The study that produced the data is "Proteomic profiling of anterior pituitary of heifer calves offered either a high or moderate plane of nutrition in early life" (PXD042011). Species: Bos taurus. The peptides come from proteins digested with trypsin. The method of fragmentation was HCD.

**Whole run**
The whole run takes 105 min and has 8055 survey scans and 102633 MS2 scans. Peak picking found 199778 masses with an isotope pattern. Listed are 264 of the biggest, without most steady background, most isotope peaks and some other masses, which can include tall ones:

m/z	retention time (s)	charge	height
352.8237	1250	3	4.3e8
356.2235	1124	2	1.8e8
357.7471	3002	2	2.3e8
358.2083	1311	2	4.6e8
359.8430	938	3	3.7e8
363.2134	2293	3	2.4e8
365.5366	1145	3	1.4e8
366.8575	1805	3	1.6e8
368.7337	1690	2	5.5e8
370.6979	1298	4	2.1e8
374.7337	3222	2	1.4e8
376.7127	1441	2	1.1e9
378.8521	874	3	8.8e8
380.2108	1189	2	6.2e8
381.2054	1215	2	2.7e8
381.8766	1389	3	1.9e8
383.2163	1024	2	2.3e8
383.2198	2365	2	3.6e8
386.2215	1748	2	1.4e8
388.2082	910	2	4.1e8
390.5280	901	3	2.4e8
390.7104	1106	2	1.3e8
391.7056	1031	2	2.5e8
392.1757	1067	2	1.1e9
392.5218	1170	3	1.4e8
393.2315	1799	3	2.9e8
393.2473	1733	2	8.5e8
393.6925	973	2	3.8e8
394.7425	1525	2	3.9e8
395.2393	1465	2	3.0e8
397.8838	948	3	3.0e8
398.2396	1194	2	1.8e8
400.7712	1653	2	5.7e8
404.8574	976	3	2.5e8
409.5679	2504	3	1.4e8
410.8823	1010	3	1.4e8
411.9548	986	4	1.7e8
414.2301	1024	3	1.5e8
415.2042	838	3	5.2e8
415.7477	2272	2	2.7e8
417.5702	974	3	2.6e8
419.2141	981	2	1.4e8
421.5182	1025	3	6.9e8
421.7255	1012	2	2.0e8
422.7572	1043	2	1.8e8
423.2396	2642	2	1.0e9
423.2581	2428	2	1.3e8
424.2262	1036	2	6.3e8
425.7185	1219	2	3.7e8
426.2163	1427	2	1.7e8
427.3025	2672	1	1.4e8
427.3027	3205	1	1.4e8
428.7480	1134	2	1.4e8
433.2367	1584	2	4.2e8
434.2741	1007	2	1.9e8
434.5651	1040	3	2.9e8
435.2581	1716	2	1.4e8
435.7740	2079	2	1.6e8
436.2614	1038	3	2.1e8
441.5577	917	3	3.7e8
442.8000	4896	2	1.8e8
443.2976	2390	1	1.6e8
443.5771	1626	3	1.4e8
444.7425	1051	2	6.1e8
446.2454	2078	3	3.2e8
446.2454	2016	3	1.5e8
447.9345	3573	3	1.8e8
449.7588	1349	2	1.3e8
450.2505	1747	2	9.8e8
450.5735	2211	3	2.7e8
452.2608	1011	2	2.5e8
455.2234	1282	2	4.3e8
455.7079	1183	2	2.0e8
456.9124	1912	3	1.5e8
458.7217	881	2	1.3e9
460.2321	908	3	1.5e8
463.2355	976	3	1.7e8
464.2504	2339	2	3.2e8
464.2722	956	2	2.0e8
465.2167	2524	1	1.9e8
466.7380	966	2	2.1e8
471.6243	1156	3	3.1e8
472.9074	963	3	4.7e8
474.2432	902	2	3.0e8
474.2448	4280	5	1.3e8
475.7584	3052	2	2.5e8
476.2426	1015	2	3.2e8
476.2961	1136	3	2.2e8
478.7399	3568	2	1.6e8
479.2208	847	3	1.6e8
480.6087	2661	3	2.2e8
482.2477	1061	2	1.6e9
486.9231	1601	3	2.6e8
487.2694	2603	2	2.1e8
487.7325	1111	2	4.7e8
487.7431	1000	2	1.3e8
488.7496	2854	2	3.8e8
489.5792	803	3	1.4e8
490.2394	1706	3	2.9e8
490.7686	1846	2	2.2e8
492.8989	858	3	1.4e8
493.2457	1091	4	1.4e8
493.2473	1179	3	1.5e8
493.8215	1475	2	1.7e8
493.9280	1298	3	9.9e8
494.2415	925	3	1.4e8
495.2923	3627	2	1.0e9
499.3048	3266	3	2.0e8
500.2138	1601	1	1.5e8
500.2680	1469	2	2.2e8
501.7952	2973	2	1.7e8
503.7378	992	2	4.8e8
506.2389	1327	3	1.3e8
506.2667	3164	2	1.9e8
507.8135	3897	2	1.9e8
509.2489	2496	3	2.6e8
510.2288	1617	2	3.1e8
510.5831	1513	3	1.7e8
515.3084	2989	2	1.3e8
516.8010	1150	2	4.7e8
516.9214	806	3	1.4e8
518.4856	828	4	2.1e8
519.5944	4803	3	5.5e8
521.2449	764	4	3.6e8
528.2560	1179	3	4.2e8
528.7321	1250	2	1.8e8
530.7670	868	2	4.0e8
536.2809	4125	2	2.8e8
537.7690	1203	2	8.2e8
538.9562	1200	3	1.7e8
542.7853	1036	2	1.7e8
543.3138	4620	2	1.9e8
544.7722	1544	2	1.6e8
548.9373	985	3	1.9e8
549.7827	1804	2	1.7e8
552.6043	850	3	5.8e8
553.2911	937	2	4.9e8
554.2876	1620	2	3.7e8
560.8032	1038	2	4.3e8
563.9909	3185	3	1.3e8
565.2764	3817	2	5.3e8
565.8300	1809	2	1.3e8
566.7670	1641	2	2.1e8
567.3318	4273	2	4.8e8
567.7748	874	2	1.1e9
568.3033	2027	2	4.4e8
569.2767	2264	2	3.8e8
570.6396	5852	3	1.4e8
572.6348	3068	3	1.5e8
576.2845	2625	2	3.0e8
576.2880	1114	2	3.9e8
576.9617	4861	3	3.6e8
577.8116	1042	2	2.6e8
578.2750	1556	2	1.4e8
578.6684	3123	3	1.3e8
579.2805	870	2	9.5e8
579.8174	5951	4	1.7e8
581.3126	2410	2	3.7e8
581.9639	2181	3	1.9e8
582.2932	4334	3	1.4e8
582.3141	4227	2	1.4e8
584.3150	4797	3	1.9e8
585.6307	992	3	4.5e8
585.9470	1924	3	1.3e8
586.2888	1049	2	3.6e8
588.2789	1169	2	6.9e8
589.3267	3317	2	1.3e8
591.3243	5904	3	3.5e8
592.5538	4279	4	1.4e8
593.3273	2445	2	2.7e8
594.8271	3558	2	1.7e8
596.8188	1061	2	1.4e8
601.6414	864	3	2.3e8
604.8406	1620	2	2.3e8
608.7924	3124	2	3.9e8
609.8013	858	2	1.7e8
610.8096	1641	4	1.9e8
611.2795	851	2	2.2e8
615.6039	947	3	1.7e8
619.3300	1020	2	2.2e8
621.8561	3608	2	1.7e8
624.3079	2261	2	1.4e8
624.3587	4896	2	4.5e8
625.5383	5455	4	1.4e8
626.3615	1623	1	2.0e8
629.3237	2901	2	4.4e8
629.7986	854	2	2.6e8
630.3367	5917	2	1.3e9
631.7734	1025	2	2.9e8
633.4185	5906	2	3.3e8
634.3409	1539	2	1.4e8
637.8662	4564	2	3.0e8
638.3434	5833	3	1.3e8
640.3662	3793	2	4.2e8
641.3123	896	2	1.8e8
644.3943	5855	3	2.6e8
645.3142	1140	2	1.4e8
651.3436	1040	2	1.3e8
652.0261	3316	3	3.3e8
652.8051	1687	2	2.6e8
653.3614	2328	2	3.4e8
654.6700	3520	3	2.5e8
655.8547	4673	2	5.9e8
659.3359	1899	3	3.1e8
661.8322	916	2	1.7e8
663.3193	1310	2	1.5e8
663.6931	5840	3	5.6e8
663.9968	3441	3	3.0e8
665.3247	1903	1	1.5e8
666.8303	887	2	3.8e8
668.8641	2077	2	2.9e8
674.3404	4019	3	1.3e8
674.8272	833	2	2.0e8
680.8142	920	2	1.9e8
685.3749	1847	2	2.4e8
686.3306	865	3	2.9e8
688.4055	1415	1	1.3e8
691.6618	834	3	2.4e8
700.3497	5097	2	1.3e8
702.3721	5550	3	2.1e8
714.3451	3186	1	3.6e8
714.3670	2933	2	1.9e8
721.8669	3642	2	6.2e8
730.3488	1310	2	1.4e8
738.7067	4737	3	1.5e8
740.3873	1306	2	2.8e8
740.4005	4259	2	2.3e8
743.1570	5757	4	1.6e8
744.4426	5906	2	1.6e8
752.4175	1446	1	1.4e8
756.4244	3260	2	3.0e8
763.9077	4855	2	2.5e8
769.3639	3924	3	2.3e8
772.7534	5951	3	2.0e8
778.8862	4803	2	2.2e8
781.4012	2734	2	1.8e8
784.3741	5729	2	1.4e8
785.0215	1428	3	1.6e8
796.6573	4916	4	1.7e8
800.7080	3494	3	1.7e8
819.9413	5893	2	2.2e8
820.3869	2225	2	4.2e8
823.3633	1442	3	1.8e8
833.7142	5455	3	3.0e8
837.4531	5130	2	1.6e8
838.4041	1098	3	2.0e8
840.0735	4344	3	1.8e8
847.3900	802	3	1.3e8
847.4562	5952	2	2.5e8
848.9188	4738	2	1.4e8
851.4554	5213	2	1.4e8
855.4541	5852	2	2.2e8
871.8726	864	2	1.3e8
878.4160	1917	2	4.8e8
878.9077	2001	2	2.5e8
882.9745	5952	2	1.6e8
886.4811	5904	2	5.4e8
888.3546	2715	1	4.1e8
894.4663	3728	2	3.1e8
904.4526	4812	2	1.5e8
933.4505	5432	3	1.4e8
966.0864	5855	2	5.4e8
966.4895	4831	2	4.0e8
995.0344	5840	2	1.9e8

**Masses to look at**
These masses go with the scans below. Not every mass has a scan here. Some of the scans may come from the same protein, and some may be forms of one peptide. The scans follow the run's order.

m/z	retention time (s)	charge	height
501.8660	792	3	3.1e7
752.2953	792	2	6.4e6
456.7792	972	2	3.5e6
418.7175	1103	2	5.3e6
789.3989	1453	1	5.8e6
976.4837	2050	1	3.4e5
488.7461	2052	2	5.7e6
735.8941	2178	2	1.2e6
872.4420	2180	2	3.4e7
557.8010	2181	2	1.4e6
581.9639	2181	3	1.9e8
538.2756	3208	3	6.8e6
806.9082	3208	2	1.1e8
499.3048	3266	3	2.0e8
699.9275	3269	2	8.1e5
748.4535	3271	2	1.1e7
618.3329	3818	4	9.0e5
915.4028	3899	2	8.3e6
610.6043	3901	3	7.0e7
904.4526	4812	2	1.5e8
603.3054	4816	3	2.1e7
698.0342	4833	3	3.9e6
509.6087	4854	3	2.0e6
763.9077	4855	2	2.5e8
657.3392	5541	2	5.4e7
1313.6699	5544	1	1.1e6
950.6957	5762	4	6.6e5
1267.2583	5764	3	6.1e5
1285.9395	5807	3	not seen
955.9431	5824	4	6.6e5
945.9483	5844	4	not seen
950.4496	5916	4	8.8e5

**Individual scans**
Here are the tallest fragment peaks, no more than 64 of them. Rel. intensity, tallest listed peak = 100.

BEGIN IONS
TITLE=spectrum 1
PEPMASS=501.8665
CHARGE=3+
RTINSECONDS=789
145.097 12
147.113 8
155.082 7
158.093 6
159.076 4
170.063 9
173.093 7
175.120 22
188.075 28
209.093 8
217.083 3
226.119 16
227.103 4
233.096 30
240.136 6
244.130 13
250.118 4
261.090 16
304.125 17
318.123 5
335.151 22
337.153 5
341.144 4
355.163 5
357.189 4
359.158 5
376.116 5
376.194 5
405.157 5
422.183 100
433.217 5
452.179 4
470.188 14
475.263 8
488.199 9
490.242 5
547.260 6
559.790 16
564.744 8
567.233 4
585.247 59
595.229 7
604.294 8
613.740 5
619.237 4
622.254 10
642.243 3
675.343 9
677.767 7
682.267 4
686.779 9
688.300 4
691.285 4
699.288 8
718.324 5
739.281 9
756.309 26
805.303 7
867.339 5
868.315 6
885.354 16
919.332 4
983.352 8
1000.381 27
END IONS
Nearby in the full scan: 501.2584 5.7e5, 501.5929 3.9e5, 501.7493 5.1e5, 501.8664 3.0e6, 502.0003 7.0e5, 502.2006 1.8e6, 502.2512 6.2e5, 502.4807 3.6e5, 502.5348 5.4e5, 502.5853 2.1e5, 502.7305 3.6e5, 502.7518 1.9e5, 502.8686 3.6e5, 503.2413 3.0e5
Marked peaks: y1 +R = 175.120, y2 +C[Carbamidomethyl] = 335.151, y3 +S = 422.183, y4 +Y = 585.247, y5 +N = 699.288, y6 +G = 756.309, y7 +E = 885.354, y8 +D = 1000.381, y9^2+ +K = 564.744, y10^2+ +D = 622.254, y11^2+ +E = 686.779, b2 +ME = 261.090, b3 +D = 376.116, b5 +KD = 619.237, b7 +EG = 805.303, y1-NH3 = 158.093, y2-NH3 = 318.123, y3-NH3 = 405.157, y4-H2O = 567.233, y5-NH3 = 682.267, y5-H2O^2+ = 341.144, y6-NH3 = 739.281, y7-H2O = 867.339, y7-NH3 = 868.315, y8-NH3 = 983.352, y10-NH3^2+ = 613.740, y11-H2O^2+ = 677.767, a2 = 233.096, int(DK) = 244.130, int(DKD) = 359.158, int(EDKD) = 488.199
Peptide candidates: {"MEDKDEGNYSC[Carbamidomethyl]R": "99%"}
Another precursor seems to contribute: RAEPPGREAPGPAGGGGGGGGSR [z=4] - b3 = 357.189, y4 = 376.194, y5 = 433.217, y7 = 547.260, y10 = 718.324

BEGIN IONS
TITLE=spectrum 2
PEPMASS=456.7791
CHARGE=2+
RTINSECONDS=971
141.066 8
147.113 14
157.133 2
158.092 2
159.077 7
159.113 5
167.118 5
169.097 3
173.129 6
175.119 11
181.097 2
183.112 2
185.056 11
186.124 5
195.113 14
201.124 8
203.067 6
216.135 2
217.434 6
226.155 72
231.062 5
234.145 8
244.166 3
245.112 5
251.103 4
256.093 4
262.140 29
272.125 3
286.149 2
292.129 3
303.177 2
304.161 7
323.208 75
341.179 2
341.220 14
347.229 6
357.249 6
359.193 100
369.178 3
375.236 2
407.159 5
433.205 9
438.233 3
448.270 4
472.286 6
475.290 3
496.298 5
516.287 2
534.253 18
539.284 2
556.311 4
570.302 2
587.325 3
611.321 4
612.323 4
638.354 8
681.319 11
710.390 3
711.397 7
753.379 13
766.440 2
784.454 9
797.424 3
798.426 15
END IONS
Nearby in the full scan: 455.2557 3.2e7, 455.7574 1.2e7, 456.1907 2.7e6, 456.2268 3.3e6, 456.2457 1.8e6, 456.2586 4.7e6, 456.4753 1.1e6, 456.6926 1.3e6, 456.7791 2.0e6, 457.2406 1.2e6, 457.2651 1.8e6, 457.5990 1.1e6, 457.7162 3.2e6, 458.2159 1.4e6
Marked peaks: y1 +K = 147.113, y3 +PL = 357.249, y7 = 784.454, b2 +KG = 186.124, b5 +IQE = 556.311, b7 +PL = 766.440, b2-NH3 = 169.097, b5-NH3 = 539.284, prec-NH3^2+ = 448.270
Peptide candidates: {"KGIQEPLK": "90%"}

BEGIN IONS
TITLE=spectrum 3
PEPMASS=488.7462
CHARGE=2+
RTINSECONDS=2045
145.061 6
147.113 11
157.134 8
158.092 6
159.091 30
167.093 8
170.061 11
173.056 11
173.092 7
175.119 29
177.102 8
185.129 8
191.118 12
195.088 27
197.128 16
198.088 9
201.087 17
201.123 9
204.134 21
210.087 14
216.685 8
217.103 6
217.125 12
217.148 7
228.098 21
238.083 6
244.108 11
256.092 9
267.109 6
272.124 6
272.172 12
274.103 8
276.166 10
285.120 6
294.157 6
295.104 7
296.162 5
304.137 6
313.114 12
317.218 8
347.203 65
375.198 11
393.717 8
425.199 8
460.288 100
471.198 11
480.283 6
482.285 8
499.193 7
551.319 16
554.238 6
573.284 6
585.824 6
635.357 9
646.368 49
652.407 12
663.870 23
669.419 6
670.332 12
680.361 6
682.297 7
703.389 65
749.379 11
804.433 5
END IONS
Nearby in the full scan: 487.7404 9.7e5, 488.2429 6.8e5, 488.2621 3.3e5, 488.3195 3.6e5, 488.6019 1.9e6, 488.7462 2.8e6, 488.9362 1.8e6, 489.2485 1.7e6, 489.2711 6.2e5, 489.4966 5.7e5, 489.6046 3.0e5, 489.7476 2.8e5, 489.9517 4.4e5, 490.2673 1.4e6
Marked peaks: y1 +R = 175.119, y2 +T = 276.166, y3 +A = 347.203, y4 +I = 460.288, y5 +W = 646.368, y6 +G = 703.389, y7 +T = 804.433, b2 +DG = 173.056, b3 +T = 274.103, y1-NH3 = 158.092, y7-H2O^2+ = 393.717, b3-H2O = 256.092, b4-H2O = 313.114, b5-H2O = 499.193, a2 = 145.061, int(IA-CO) = 157.134, int(AT) = 173.092, int(IA) = 185.129, int(GW) = 244.108, W immonium = 159.091
Peptide candidates: {"DGTGWIATR": "99%"}

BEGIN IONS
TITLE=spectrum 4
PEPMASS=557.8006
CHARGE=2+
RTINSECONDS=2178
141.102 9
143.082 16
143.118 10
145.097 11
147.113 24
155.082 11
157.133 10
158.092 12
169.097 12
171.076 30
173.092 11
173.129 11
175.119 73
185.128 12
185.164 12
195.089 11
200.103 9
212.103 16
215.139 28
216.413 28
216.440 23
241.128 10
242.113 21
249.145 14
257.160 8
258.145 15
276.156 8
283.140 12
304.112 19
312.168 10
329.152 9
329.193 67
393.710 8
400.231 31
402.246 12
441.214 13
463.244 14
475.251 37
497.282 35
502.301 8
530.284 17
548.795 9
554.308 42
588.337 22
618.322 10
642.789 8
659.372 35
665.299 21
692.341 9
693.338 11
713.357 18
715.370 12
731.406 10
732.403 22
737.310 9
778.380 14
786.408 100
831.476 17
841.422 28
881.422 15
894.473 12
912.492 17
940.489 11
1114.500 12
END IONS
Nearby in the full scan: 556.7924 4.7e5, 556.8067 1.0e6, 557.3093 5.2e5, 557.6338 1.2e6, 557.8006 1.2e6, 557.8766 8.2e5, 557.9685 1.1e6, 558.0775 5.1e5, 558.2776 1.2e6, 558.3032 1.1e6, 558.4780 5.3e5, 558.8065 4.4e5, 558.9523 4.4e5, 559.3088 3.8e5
Marked peaks: y1 +R = 175.119, y3 +QV = 402.246, y5 +SE = 618.322, y7 +PA = 786.408, y7^2+ = 393.710, b2 +AT = 173.092, b3 +R = 329.193, b5 +PA = 497.282, b5^2+ = 249.145, b7 +SE = 713.357, b8 +Q = 841.422, b9 +V = 940.489, y1-NH3 = 158.092, y2-NH3 = 257.160, y8-NH3^2+ = 463.244, b2-H2O = 155.082, b3-NH3 = 312.168, a2 = 145.097, a9 = 912.492, prec-H2O^2+ = 548.795
Peptide candidates: {"ATRPASEQVR": "98%"}

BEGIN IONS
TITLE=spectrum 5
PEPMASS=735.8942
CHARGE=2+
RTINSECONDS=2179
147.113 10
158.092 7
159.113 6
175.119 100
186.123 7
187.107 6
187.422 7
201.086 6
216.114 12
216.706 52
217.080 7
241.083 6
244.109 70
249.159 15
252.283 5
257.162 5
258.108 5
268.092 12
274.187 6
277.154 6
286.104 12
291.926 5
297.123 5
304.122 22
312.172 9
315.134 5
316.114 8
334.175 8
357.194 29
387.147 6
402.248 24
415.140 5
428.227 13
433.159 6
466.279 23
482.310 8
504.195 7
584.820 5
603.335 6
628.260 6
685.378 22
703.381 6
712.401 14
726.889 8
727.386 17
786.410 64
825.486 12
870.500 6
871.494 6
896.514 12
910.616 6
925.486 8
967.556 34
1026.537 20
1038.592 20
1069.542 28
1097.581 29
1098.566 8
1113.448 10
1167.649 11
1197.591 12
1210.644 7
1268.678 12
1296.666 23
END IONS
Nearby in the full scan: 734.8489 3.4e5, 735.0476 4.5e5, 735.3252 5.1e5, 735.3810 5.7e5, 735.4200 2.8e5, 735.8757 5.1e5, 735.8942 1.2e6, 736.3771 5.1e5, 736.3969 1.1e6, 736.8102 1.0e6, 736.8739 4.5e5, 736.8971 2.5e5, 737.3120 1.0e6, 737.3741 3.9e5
Against scan 4, this peptide measures about 356.19 Da heavier. Recurring here: that scan's y1, y3 and y7. Shifted by that mass: scan 4's b3 to 685.378 (b6 here), b7 to 1069.542 (b10 here), b8 to 1197.591 (b11 here), b9 to 1296.666 (b12 here).
Marked peaks: y1 +R = 175.119, y2 +V = 274.187, y3 +Q = 402.248, y7 = 786.410, b2 +GW = 244.109, b3 +I = 357.194, b4 +A = 428.227, b6 +TR = 685.378, b10 = 1069.542, b11 +Q = 1197.591, b12 +V = 1296.666, y1-NH3 = 158.092, y2-NH3 = 257.162, y8-NH3 = 925.486, y9-NH3 = 1026.537, y10-NH3 = 1097.581, y11-NH3 = 1210.644, a2 = 216.114, a12 = 1268.678, prec-H2O^2+ = 726.889, prec-NH3^2+ = 727.386, int(SE) = 217.080, int(EQ) = 258.108
Peptide candidates: {"GWIATRPASEQVR": "99%"}

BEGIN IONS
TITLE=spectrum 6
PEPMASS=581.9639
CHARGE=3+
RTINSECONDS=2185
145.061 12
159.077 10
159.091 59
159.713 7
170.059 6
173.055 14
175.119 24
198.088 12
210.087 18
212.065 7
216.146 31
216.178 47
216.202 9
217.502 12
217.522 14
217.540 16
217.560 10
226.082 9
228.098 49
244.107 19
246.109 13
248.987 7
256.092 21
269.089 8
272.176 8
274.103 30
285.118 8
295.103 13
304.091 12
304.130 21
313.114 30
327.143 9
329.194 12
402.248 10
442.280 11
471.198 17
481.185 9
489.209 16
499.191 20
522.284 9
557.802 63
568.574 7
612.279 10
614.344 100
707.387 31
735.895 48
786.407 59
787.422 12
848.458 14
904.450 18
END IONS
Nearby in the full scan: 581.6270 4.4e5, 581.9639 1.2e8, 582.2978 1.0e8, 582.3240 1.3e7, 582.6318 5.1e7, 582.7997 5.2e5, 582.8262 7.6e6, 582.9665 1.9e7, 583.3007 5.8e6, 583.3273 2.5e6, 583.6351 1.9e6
Compared with scan 5, the neutral mass is about 273.10 Da heavier. The peaks in common include scan 5's y1, y3 and y7.
Marked peaks: y1 +R = 175.119, y3 +QV = 402.248, y7 = 786.407, y9^2+ +TR = 522.284, y10^2+ +A = 557.802, y11^2+ +I = 614.344, y12^2+ +W = 707.387, y13^2+ +G = 735.895, b2 +DG = 173.055, b3 +T = 274.103, b3-H2O = 256.092, b4-H2O = 313.114, b5-H2O = 499.191, b6-H2O = 612.279, a2 = 145.061, a3 = 246.109, int(GT) = 159.077, int(GW) = 244.107, int(ATR) = 329.194, int(IATR) = 442.280, W immonium = 159.091
Peptide candidates: {"DGTGWIATRPASEQVR": "99%"}

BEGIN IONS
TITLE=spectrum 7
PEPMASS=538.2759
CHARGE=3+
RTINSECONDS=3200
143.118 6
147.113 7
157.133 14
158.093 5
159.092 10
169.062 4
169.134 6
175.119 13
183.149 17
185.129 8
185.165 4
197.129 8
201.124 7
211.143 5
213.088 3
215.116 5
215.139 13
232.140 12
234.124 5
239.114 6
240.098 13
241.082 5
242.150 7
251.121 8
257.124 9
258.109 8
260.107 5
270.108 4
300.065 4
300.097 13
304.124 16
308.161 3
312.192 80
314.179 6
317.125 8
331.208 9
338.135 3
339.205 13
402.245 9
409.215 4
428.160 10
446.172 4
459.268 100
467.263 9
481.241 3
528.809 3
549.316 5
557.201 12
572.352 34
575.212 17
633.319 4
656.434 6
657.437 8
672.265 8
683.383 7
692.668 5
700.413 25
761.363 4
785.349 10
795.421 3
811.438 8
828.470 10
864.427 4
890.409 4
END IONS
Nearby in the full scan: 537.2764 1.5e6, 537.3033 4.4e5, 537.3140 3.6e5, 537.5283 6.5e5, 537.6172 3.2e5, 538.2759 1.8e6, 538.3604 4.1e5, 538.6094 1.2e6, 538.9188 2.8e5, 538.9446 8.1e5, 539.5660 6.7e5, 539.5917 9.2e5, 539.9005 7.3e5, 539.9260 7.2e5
Marked peaks: y1 +R = 175.119, y2 +G = 232.140, y3 +V = 331.208, y4 +A = 402.245, y5 +G = 459.268, y6 +L = 572.352, y7 +Q = 700.413, y8 +Q = 828.470, b4 = 446.172, b5 +E = 575.212, b6 +P = 672.265, b7 +I = 785.349, y1-NH3 = 158.093, y2-NH3 = 215.116, y3-NH3 = 314.179, y7-NH3 = 683.383, y8-NH3 = 811.438, b2-H2O = 169.062, b3-H2O = 300.097, b4-H2O = 428.160, b5-H2O = 557.201, int(PI-CO) = 183.149, int(PI) = 211.143, int(QE-H2O) = 240.098, int(IQ) = 242.150, int(QQ) = 257.124, int(QE) = 258.109, int(MQ) = 260.107, int(GMQ) = 317.125, int(PIQ) = 339.205, int(PIQQ) = 467.263
Peptide candidates: {"EGMQEPIQQLGAVGR": "99%"}

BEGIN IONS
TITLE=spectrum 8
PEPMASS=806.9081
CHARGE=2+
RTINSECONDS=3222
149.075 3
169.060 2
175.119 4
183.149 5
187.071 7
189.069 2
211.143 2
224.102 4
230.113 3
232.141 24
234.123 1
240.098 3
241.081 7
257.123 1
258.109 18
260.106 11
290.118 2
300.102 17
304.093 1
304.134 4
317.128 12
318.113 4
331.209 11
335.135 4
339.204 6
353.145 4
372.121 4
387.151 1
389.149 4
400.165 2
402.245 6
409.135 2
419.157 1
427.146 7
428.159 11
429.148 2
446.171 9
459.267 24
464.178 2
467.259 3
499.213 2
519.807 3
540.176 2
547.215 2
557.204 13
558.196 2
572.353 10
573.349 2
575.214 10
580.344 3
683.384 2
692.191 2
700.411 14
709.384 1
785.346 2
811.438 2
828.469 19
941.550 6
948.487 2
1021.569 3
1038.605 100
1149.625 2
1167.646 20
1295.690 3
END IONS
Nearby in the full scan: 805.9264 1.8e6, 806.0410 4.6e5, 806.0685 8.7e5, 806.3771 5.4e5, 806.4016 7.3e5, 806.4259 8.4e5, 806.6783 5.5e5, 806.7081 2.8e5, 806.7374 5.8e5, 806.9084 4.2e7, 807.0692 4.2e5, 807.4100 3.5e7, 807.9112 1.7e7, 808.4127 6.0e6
The same neutral mass as scan 7, at another charge and at about the same time. Shared peaks include scan 7's y1, y2, y3, y4, y5, y6, y7 and y8.
Marked peaks: y1 +R = 175.119, y2 +G = 232.141, y3 +V = 331.209, y4 +A = 402.245, y5 +G = 459.267, y6 +L = 572.353, y7 +Q = 700.411, y8 +Q = 828.469, y9 +I = 941.550, y10 +P = 1038.605, y10^2+ = 519.807, y11 +E = 1167.646, b2 +EG = 187.071, b3 +M = 318.113, b4 +Q = 446.171, b5 +E = 575.214, b7 +PI = 785.346, y7-NH3 = 683.384, y8-NH3 = 811.438, y10-NH3 = 1021.569, b2-H2O = 169.060, b3-H2O = 300.102, b4-H2O = 428.159, b4-NH3 = 429.148, b5-H2O = 557.204, a3 = 290.118, a5 = 547.215, int(PI-CO) = 183.149, int(GM) = 189.069, int(PI) = 211.143, int(QE-CO) = 230.113, int(QE-H2O) = 240.098, int(QQ) = 257.123, int(QE) = 258.109, int(MQ) = 260.106, int(GMQ) = 317.128, int(PIQ) = 339.204, int(MQE) = 389.149, int(PIQQ) = 467.259, int(PIQQL) = 580.344
Peptide candidates: {"EGMQEPIQQLGAVGR": "99%"}

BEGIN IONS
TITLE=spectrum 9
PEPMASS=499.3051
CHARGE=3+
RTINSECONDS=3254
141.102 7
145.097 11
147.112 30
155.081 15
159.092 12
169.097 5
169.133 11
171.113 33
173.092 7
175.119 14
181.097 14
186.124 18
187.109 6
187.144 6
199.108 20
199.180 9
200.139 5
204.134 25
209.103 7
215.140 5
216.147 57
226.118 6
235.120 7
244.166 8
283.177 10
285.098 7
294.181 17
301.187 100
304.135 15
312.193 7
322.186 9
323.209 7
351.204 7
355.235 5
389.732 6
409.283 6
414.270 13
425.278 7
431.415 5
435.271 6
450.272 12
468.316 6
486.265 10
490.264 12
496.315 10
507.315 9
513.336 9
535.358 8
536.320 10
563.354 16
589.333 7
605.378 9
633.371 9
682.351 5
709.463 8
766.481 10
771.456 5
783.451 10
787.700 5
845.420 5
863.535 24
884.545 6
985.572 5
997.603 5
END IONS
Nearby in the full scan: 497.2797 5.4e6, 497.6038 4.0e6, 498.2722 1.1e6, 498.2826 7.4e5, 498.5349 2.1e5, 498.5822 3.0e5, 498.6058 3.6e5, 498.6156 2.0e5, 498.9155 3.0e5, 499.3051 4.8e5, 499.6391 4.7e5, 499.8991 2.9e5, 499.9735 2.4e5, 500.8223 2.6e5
Marked peaks: y1 +K = 147.112, y2 +G = 204.134, y3 +P = 301.187, y4 +L = 414.270, y5 +V = 513.336, y7 +PV = 709.463, y7^2+ = 355.235, y8 +G = 766.481, y9 +P = 863.535, y11^2+ +AH = 536.320, b2 +PT = 199.108, b3 +L = 312.193, b4 +L = 425.278, b5 +A = 496.315, b6 +H = 633.371, y2-H2O = 186.124, y2-NH3 = 187.109, y3-H2O = 283.177, b2-H2O = 181.097, b3-H2O = 294.181, a2 = 171.113, a5 = 468.316, a6 = 605.378, int(PG) = 155.081, int(TL-CO) = 187.144, int(AH) = 209.103, int(TL) = 215.140, int(HP) = 235.120, int(LAH) = 322.186, int(PGPV) = 351.204, int(PVVL) = 409.283, int(LLAH) = 435.271, int(PGPVV) = 450.272, int(PGPVVL) = 563.354
Peptide candidates: {"PTLLAHPGPVVLPGK": "99%"}

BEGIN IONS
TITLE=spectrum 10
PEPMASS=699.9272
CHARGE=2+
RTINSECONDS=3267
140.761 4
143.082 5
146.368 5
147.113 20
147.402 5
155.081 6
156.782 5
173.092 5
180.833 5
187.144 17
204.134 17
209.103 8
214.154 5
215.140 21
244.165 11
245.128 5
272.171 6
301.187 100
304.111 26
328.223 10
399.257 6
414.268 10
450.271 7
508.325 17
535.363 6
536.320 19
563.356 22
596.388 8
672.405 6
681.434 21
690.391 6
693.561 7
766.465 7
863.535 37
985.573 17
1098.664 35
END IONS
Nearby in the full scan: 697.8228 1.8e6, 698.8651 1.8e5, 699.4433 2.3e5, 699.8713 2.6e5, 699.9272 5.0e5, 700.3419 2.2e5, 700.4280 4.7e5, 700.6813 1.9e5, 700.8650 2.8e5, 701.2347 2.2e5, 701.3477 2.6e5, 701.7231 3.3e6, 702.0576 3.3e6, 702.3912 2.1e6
Relative to scan 9, this peptide measures about 97.05 Da lighter. Recurring here: scan 9's y1, y2, y3, y4 and y9. Shifted by that mass: that scan's b3 to 215.140 (b2 here), b4 to 328.223 (b3 here), b5 to 399.257 (b4 here), b6 to 536.320 (b5 here).
Marked peaks: y1 +K = 147.113, y2 +G = 204.134, y3 +P = 301.187, y4 +L = 414.268, y9 = 863.535, b2 +TL = 215.140, b3 +L = 328.223, b4 +A = 399.257, b5 +H = 536.320, b7 +PG = 690.391, b10 +PVV = 985.573, b11 +L = 1098.664, a2 = 187.144, a5 = 508.325, int(PG) = 155.081, int(AH) = 209.103, int(PGPVV) = 450.271, int(PGPVVL) = 563.356
Peptide candidates: {"TLLAHPGPVVLPGK": "99%"}

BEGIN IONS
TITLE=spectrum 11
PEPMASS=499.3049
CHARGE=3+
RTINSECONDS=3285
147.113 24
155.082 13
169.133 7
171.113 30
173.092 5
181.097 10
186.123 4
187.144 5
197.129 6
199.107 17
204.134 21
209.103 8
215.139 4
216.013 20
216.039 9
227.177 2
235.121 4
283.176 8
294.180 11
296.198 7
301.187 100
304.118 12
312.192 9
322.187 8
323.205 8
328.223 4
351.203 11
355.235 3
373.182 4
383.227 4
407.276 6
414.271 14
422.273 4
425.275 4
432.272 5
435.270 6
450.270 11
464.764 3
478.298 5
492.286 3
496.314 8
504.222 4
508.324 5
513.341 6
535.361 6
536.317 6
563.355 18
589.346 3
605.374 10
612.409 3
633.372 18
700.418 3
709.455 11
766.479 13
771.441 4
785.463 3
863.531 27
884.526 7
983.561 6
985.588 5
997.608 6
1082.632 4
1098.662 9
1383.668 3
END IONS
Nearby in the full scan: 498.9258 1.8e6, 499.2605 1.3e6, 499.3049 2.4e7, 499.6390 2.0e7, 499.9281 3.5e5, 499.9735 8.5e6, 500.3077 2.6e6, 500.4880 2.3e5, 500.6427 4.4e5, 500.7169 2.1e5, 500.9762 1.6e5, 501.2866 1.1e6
Same precursor as scan 9. The peaks in common include that scan's y3, y4, y5, y7, y7^2+, y8, y9 and y11^2+.
Marked peaks: y1 +K = 147.113, y2 +G = 204.134, y3 +P = 301.187, y4 +L = 414.271, y5 +V = 513.341, y6 +V = 612.409, y7 +P = 709.455, y7^2+ = 355.235, y8 +G = 766.479, y9 +P = 863.531, y9^2+ = 432.272, y11^2+ +AH = 536.317, b2 +PT = 199.107, b3 +L = 312.192, b4 +L = 425.275, b5 +A = 496.314, b6 +H = 633.372, b10 = 983.561, b10^2+ = 492.286, b11 +V = 1082.632, y2-H2O = 186.123, y3-H2O = 283.176, b2-H2O = 181.097, b3-H2O = 294.180, b5-H2O = 478.298, a2 = 171.113, a6 = 605.374, int(PG) = 155.082, int(PV-CO) = 169.133, int(TL-CO) = 187.144, int(PV) = 197.129, int(AH) = 209.103, int(TL) = 215.139, int(LL) = 227.177, int(HP) = 235.121, int(PVV) = 296.198, int(LAH) = 322.187, int(TLL) = 328.223, int(PGPV) = 351.203, int(LLAH) = 435.270, int(PGPVV) = 450.270, int(PGPVVL) = 563.355
Peptide candidates: {"PTLLAHPGPVVLPGK": "99%"}

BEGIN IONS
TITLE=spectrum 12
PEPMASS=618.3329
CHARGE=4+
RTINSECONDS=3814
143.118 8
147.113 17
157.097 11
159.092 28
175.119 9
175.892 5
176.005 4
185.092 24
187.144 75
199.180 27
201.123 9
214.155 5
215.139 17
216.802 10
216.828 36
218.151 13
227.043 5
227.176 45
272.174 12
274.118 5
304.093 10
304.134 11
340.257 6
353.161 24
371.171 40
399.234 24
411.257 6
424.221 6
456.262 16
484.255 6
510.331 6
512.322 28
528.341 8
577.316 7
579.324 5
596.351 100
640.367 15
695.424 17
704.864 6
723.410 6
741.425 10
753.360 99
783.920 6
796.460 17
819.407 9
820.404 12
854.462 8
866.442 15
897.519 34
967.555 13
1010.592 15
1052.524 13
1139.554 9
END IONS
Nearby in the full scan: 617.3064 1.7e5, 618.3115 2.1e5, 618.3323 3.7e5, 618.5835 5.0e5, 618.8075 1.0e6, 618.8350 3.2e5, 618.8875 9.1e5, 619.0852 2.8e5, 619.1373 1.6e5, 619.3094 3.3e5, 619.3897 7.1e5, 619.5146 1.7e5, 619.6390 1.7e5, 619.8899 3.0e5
Marked peaks: y1 +K = 147.113, y7 = 854.462, y8 +L = 967.555, y13^2+ = 783.920, b3 +REI = 399.234, b4 +L = 512.322, b5 +Q = 640.367, b6 +T = 741.425, b6-H2O = 723.410
Peptide candidates: {"REILQTYGYEHILTLHNLEK": "90%"}

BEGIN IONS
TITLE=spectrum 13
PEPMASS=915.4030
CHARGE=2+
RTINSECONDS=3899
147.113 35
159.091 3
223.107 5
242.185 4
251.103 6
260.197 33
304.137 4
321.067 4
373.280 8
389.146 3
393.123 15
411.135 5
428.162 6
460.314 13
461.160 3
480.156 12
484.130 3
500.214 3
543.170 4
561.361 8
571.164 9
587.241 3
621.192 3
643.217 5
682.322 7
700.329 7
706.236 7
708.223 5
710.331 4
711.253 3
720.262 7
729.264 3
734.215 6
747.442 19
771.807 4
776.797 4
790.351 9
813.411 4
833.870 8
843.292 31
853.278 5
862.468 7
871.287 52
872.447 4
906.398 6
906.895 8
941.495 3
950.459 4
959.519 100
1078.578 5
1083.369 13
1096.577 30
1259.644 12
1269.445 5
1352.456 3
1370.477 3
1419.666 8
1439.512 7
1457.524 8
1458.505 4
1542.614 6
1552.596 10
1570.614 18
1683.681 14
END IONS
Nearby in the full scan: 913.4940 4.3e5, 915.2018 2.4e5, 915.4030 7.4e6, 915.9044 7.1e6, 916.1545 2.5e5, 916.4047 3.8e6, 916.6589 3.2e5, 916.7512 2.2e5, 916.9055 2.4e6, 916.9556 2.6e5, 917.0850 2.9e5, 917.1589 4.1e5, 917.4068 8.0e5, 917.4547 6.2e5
Marked peaks: y1 +K = 147.113, y2 +I = 260.197, y3 +L = 373.280, y4 +S = 460.314, y5 +T = 561.361, y6 +W = 747.442, y7 +D = 862.468, y8 +P = 959.519, y9 +H = 1096.577, y10 +Y = 1259.644, y11 +C[Carbamidomethyl] = 1419.666, y11^2+ = 710.331, y12^2+ +C[Carbamidomethyl] = 790.351, y13^2+ +S = 833.870, b2 +YS = 251.103, b3 +C[Carbamidomethyl] = 411.135, b4 +C[Carbamidomethyl] = 571.164, b6 +YH = 871.287, b8 +PD = 1083.369, b9 +W = 1269.445, b10 +T = 1370.477, b11 +S = 1457.524, b11^2+ = 729.264, b12 +L = 1570.614, b13 +I = 1683.681, y2-H2O = 242.185, y9-H2O = 1078.578, b3-H2O = 393.123, b6-H2O = 853.278, b11-H2O = 1439.512, b11-H2O^2+ = 720.262, b12-H2O = 1552.596, b12-H2O^2+ = 776.797, a2 = 223.107, a4 = 543.170, a6 = 843.292, a12 = 1542.614, prec-H2O^2+ = 906.398, prec-NH3^2+ = 906.895, int(C[Carbamidomethyl]C[Carbamidomethyl]) = 321.067, int(C[Carbamidomethyl]YH) = 461.160, int(C[Carbamidomethyl]C[Carbamidomethyl]Y) = 484.130, int(PDWT) = 500.214, int(C[Carbamidomethyl]C[Carbamidomethyl]YH) = 621.192, int(PDWTSL) = 700.329, W immonium = 159.091
Peptide candidates: {"YSC[Carbamidomethyl]C[Carbamidomethyl]YHPDWTSLIK": "99%"}

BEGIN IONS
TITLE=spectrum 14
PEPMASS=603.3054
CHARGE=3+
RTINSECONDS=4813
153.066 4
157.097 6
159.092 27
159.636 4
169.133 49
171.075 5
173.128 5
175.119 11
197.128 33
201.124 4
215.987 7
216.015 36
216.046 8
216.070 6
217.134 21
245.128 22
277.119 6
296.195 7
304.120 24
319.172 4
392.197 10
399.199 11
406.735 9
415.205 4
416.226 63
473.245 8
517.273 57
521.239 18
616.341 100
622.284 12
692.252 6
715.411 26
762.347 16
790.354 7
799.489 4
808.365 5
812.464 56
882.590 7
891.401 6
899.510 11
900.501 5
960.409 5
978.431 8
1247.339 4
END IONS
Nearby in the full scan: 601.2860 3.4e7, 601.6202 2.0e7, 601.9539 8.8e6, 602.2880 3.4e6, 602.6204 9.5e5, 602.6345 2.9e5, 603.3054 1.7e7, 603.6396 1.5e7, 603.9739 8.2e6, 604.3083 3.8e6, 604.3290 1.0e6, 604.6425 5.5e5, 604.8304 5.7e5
Marked peaks: y1 +R = 175.119, y3 +GS = 319.172, y4 +P = 416.226, y5 +T = 517.273, y6 +V = 616.341, y7 +V = 715.411, y8 +P = 812.464, y8^2+ = 406.735, b2 +PF = 245.128, b3 +F = 392.197, b4 +E = 521.239, b5 +T = 622.284, b6 +W = 808.365, y4-NH3 = 399.199, b6-H2O = 790.354, b7-H2O = 891.401, b8-H2O = 978.431, a2 = 217.134, int(PV-CO) = 169.133, int(VT-CO) = 173.128, int(PV) = 197.128, int(VT) = 201.124, int(FE) = 277.119, int(PVV) = 296.195, W immonium = 159.092
Peptide candidates: {"PFFETWTSPVVTPGSR": "99%"}

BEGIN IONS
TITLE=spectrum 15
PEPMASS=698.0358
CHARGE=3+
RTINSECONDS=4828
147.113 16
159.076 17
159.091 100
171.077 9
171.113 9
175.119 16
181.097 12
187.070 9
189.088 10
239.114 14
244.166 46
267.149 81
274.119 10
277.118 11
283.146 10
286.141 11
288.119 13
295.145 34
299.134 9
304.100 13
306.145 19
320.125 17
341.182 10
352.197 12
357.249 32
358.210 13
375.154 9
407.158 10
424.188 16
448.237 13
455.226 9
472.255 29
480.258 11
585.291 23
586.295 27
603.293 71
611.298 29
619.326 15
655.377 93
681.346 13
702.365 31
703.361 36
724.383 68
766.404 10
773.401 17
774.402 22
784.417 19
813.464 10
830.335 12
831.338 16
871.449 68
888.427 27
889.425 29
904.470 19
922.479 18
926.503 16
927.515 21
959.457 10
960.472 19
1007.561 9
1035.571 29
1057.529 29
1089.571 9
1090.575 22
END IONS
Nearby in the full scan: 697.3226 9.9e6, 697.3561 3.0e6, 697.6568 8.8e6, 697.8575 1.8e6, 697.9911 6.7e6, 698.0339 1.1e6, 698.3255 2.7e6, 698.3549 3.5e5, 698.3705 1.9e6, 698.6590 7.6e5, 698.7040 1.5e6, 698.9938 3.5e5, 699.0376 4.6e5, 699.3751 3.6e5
Marked peaks: y1 +K = 147.113, y3 +PL = 357.249, y6 +PSN = 655.377, y7 +E = 784.417, y8 +S = 871.449, y9 +W = 1057.529, b2 +TH = 239.114, b3 +I = 352.197, b4 +Q = 480.258, b5 +M = 611.298, b6 +L = 724.383, b8 +PT = 922.479, b9 +L = 1035.571, y7-H2O = 766.404, b8-H2O = 904.470, int(PSN) = 299.134, W immonium = 159.091
Peptide candidates: {"THIQMLPTLWSEPSNPLK": "98%"}

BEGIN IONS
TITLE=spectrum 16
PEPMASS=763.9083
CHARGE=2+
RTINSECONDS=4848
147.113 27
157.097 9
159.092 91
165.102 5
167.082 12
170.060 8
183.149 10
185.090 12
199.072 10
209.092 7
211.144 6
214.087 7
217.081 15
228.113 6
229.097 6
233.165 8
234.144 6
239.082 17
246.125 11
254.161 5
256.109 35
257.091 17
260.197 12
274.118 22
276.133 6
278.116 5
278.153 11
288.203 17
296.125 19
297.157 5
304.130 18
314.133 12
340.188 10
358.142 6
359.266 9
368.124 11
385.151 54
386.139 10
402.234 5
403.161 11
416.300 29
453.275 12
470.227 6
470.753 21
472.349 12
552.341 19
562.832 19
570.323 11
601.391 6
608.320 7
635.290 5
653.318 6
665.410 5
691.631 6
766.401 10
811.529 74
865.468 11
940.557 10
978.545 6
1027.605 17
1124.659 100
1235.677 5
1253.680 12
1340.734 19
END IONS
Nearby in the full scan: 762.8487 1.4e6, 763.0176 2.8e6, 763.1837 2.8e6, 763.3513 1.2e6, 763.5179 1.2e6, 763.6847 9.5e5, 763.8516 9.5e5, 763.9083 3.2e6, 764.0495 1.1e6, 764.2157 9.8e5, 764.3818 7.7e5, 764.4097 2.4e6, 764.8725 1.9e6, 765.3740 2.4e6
Marked peaks: y1 +K = 147.113, y2 +I = 260.197, y3 +V = 359.266, y4 +L = 472.349, y5 +E = 601.391, y7 +PL = 811.529, y9 +SE = 1027.605, y10 +P = 1124.659, y10^2+ = 562.832, y12 +SE = 1340.734, b2 +WS = 274.118, b3 +E = 403.161, b2-H2O = 256.109, b3-H2O = 385.151, a2 = 246.125, int(PS-CO) = 157.097, int(PS-H2O) = 167.082, int(PL-CO) = 183.149, int(PS) = 185.090, int(SE-H2O) = 199.072, int(PL) = 211.144, int(SE) = 217.081, int(SEP-H2O) = 296.125, int(SEP) = 314.133, int(EPL) = 340.188, int(PLELV) = 552.341, int(PSEPLE) = 653.318, W immonium = 159.092
Peptide candidates: {"WSEPSEPLELVIK": "99%"}

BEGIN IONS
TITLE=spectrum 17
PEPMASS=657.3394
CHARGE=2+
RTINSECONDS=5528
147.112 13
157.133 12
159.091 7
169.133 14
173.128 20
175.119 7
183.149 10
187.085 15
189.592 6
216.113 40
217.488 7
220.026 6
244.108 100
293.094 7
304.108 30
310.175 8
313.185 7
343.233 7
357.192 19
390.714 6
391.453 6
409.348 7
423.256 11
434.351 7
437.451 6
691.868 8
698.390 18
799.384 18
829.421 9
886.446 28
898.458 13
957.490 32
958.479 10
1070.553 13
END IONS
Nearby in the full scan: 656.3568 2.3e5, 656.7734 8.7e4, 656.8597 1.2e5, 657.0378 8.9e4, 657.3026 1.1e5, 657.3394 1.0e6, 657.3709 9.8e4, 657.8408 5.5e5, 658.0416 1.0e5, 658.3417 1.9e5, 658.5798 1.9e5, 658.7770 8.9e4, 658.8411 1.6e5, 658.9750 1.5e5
Marked peaks: y1 +K = 147.112, y2 +Y = 310.175, y3 +L = 423.256, y6 +GFA = 698.390, y7 +M = 829.421, y8 +G = 886.446, y9 +A = 957.490, y10 +L = 1070.553, b2 +GW = 244.108, b3 +L = 357.192, a2 = 216.113, W immonium = 159.091
Peptide candidates: {"GWLAGMGFALYK": "99%"}

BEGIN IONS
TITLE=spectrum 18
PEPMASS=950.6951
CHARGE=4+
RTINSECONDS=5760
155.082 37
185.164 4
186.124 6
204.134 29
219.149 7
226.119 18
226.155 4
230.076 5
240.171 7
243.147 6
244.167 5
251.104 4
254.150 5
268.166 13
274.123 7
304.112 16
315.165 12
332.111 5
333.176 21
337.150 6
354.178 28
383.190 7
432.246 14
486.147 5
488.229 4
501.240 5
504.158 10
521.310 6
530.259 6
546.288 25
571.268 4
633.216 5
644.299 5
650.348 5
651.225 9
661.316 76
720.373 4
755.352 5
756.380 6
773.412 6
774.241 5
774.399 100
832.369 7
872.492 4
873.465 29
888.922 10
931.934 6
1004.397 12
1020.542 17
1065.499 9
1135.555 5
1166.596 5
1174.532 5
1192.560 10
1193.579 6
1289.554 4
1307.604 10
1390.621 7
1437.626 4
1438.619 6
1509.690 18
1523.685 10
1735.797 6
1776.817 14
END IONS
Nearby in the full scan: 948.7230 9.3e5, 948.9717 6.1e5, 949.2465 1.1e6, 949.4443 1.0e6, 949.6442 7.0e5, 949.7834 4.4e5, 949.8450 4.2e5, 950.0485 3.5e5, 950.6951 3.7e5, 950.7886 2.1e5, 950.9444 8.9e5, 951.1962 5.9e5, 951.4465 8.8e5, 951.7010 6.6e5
Marked peaks: y2 +GK = 204.134, y3 +E = 333.176, y4 +V = 432.246, y5 +N = 546.288, y6 +N[Deamidated] = 661.316, y7 +I = 774.399, y8 +V = 873.465, y9 +F = 1020.542, y10 +D = 1135.555, y12 +DG = 1307.604, y14 +SE = 1523.685, b2 +GP = 155.082, b3 +L = 268.166, b6 +PGV = 521.310, b7 +E = 650.348, b17 = 1776.817, b17^2+ = 888.922, b20^2+ +PQQ = 1065.499, b26^2+ = 1390.621, y2-H2O = 186.124, y3-H2O = 315.165, y6-NH3 = 644.299, y7-H2O = 756.380, a3 = 240.171, int(PQ) = 226.119, int(N[Deamidated]N) = 230.076, int(PGV) = 254.150, int(SED) = 332.111, int(PQQ) = 354.178, int(PGVE) = 383.190, int(PGVEF) = 530.259
Peptide candidates: {"GPLPGVEFVLEHDGEEAPQQFSEDGDFVIN[Deamidated]NVEGK": "95%"}

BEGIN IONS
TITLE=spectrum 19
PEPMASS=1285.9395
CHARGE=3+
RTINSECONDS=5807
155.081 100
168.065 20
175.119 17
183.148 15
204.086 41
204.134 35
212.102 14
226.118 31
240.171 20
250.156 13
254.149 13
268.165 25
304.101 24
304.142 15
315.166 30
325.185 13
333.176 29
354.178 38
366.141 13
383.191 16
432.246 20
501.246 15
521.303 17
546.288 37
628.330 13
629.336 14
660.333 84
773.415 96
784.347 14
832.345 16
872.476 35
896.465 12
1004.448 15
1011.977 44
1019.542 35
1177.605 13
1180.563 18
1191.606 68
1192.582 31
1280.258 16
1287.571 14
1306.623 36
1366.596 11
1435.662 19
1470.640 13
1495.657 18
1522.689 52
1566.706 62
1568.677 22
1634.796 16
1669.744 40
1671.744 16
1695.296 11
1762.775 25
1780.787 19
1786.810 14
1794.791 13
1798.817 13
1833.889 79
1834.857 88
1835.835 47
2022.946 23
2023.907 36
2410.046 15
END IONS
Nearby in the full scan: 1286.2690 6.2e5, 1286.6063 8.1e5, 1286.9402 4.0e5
Marked peaks: none made
Peptide candidates: no peptide assigned

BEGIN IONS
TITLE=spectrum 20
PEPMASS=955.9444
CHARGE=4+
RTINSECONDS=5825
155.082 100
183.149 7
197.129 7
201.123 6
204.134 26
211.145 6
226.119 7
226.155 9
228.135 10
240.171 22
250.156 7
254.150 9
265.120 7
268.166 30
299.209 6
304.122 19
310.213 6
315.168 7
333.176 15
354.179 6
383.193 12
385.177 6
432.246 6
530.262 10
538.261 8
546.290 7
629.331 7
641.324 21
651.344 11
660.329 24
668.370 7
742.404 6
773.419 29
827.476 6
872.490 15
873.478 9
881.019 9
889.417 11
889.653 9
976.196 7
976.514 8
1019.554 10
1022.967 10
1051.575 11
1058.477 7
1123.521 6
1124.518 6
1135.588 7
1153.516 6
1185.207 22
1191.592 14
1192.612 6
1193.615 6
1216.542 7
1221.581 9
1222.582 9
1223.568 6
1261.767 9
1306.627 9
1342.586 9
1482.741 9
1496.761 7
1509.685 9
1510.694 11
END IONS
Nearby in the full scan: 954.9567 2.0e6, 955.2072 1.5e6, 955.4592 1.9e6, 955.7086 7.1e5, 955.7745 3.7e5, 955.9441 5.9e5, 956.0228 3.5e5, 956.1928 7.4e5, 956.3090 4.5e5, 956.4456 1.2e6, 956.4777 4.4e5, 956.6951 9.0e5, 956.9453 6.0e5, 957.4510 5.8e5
Marked peaks: y2 +GK = 204.134, y3 +E = 333.176, y4 +V = 432.246, y5 +N = 546.290, y6 +N = 660.329, y7 +I = 773.419, y8 +V = 872.490, y9 +F = 1019.554, y11 +GD = 1191.592, y12 +D = 1306.627, y18^2+ = 1022.967, y19^2+ +A = 1058.477, y32^3+ = 1185.207, b2 +GP = 155.082, b3 +L = 268.166, y3-H2O = 315.168, b3-H2O = 250.156, b12-H2O^2+ = 629.331, a3 = 240.171, int(PL-CO) = 183.149, int(PL) = 211.145, int(PQ) = 226.119, int(IN) = 228.135, int(PGV) = 254.150, int(PQQ) = 354.179, int(PGVE) = 383.193, int(PGVEF) = 530.262
Peptide candidates: {"GPLPGVEFVLEHDGEEAPQQFSEDGDFVINNVEGK with a sodium ion in place of a proton (+21.982 Da); the site is not settled": "40%"}

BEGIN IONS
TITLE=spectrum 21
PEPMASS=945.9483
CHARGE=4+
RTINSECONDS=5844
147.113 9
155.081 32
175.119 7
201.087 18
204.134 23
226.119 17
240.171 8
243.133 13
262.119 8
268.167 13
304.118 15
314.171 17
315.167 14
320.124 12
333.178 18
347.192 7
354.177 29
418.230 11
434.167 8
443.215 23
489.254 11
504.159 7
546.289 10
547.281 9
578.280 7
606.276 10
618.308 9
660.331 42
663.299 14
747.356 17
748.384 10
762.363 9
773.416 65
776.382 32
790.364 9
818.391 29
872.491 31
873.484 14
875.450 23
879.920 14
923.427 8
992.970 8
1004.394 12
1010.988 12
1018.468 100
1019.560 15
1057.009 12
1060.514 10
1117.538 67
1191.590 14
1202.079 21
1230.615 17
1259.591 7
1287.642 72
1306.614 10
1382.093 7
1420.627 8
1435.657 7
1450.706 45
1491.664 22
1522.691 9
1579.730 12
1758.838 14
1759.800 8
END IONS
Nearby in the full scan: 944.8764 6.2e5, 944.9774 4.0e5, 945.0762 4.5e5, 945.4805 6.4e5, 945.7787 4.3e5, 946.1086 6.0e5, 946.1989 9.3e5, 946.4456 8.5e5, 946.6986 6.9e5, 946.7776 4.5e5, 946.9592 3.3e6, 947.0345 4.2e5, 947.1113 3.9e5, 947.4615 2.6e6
Marked peaks: y1 +K = 147.113, y2 +G = 204.134, y3 +E = 333.178, y5 +NV = 546.289, y6 +N = 660.331, y7 +I = 773.416, y8 +V = 872.491, y9 +F = 1019.560, y11 +GD = 1191.590, y12 +D = 1306.614, y13 +E = 1435.657, y14 +S = 1522.691, b2 +GP = 155.081, b3 +L = 268.167, b17 = 1758.838, b17^2+ = 879.920, y3-H2O = 315.167, y10-NH3 = 1117.538, a3 = 240.171, int(GDF) = 320.124, int(PQQ) = 354.177
Peptide candidates: {"GPLPGVEFVLEHD[Dehydrated]GEEAPQQFSEDGDFVINNVEGK": "10%", "GPLPGVE[Dehydrated]FVLEHDGEEAPQQFSEDGDFVINNVEGK": "5%", "GPLPGVEFVLE[Dehydrated]HDGEEAPQQFSEDGDFVINNVEGK": "5%", "GPLPGVEFVLEHDGE[Dehydrated]EAPQQFSEDGDFVINNVEGK": "5%"}
These differ only in where the modification sits.

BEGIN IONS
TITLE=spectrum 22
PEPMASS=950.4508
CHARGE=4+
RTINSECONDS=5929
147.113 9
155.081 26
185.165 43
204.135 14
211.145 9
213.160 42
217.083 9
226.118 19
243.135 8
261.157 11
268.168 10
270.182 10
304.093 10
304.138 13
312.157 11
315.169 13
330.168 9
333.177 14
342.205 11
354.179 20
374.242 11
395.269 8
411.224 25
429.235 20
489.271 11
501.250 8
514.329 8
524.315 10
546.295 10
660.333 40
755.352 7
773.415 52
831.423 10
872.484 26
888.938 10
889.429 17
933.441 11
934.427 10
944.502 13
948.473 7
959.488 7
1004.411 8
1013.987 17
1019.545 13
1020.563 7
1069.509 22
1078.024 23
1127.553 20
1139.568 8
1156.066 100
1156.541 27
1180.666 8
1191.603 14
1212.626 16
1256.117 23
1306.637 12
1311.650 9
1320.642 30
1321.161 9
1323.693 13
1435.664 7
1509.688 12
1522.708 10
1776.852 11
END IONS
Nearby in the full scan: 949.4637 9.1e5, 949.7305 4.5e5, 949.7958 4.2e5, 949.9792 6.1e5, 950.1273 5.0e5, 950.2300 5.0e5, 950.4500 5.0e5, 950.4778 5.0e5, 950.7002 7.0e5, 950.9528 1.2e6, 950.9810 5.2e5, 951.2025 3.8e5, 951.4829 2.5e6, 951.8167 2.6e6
Compared with scan 18, the neutral mass is about 0.98 Da lighter. Shared peaks include scan 18's b2, b3, b17, b17^2+, y2, y3 and y5. Shifted by that mass: scan 18's y6 to 660.333, y7 to 773.415, y8 to 872.484, y9 to 1019.545, y12 to 1306.637.
Marked peaks: y1 +K = 147.113, y2 +G = 204.135, y3 +E = 333.177, y5 +NV = 546.295, y6 +N = 660.333, y7 +I = 773.415, y8 +V = 872.484, y9 +F = 1019.545, y11 +GD = 1191.603, y12 +D = 1306.637, y13 +E = 1435.664, y14 +S = 1522.708, b2 +GP = 155.081, b3 +L = 268.168, b17 = 1776.852, b17^2+ = 888.938, y3-H2O = 315.169, int(VLE) = 342.205, int(PQQ) = 354.179, int(EFVL) = 489.271, int(PQQF) = 501.250
Peptide candidates: {"GPLPGVEFVLEHDGEEAPQQFSEDGDFVINNVEGK": "90%"}

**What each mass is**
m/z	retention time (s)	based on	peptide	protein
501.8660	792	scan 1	MEDKDEGNYSC[Carbamidomethyl]R	IGSF1
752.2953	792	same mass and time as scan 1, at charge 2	MEDKDEGNYSC[Carbamidomethyl]R	IGSF1
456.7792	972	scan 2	KGIQEPLK	IGSF1
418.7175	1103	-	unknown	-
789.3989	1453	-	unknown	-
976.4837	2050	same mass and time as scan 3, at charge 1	DGTGWIATR	IGSF1
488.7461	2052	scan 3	DGTGWIATR	IGSF1
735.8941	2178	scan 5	GWIATRPASEQVR	IGSF1
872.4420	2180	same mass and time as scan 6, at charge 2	DGTGWIATRPASEQVR	IGSF1
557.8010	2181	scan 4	ATRPASEQVR	IGSF1
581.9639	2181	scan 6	DGTGWIATRPASEQVR	IGSF1
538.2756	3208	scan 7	EGMQEPIQQLGAVGR	IGSF1
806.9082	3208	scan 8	EGMQEPIQQLGAVGR	IGSF1
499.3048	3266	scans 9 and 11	PTLLAHPGPVVLPGK	IGSF1
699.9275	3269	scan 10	TLLAHPGPVVLPGK	IGSF1
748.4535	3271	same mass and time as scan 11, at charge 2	PTLLAHPGPVVLPGK	IGSF1
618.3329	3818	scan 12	REILQTYGYEHILTLHNLEK	VPS33A
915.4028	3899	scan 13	YSC[Carbamidomethyl]C[Carbamidomethyl]YHPDWTSLIK	IGSF1
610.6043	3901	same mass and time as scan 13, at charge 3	YSC[Carbamidomethyl]C[Carbamidomethyl]YHPDWTSLIK	IGSF1
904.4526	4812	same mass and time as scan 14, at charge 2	PFFETWTSPVVTPGSR	IGSF1
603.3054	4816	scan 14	PFFETWTSPVVTPGSR	IGSF1
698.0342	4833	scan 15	THIQMLPTLWSEPSNPLK	IGSF1
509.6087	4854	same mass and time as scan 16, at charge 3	WSEPSEPLELVIK	IGSF1
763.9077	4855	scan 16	WSEPSEPLELVIK	IGSF1
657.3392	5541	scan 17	GWLAGMGFALYK	IGSF1
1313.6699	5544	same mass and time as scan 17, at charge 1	GWLAGMGFALYK	IGSF1
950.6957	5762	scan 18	GPLPGVEFVLEHDGEEAPQQFSEDGDFVIN[Deamidated]NVEGK	IGSF1
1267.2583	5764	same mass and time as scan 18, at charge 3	GPLPGVEFVLEHDGEEAPQQFSEDGDFVIN[Deamidated]NVEGK	IGSF1
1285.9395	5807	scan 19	unknown	-
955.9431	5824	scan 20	GPLPGVEFVLEHDGEEAPQQFSEDGDFVINNVEGK and a sodium ion in place of a proton (+21.982 Da), position not fixed by the fragments (only a guess)	IGSF1, if the peptide is right
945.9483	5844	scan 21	GPLPGVEFVLEHD[Dehydrated]GEEAPQQFSEDGDFVINNVEGK (only a guess)	IGSF1, if the peptide is right
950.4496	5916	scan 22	GPLPGVEFVLEHDGEEAPQQFSEDGDFVINNVEGK	IGSF1

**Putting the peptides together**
- Scans 1, 2, 3, 4, 5, 6, 7, 8, 9, 10, 11, 13, 14, 15, 16, 17, 18 and 22: 15 peptides of Immunoglobulin superfamily member 1 (IGSF1, A0AAA9SNC4). These scans cover residues 243-260, 669-684, 747-773, 782-793, 803-815, 821-836, 917-931, 1078-1091, 1143-1150 and 1227-1261 of its 1378 residues. Scans 20 and 21 may belong here too.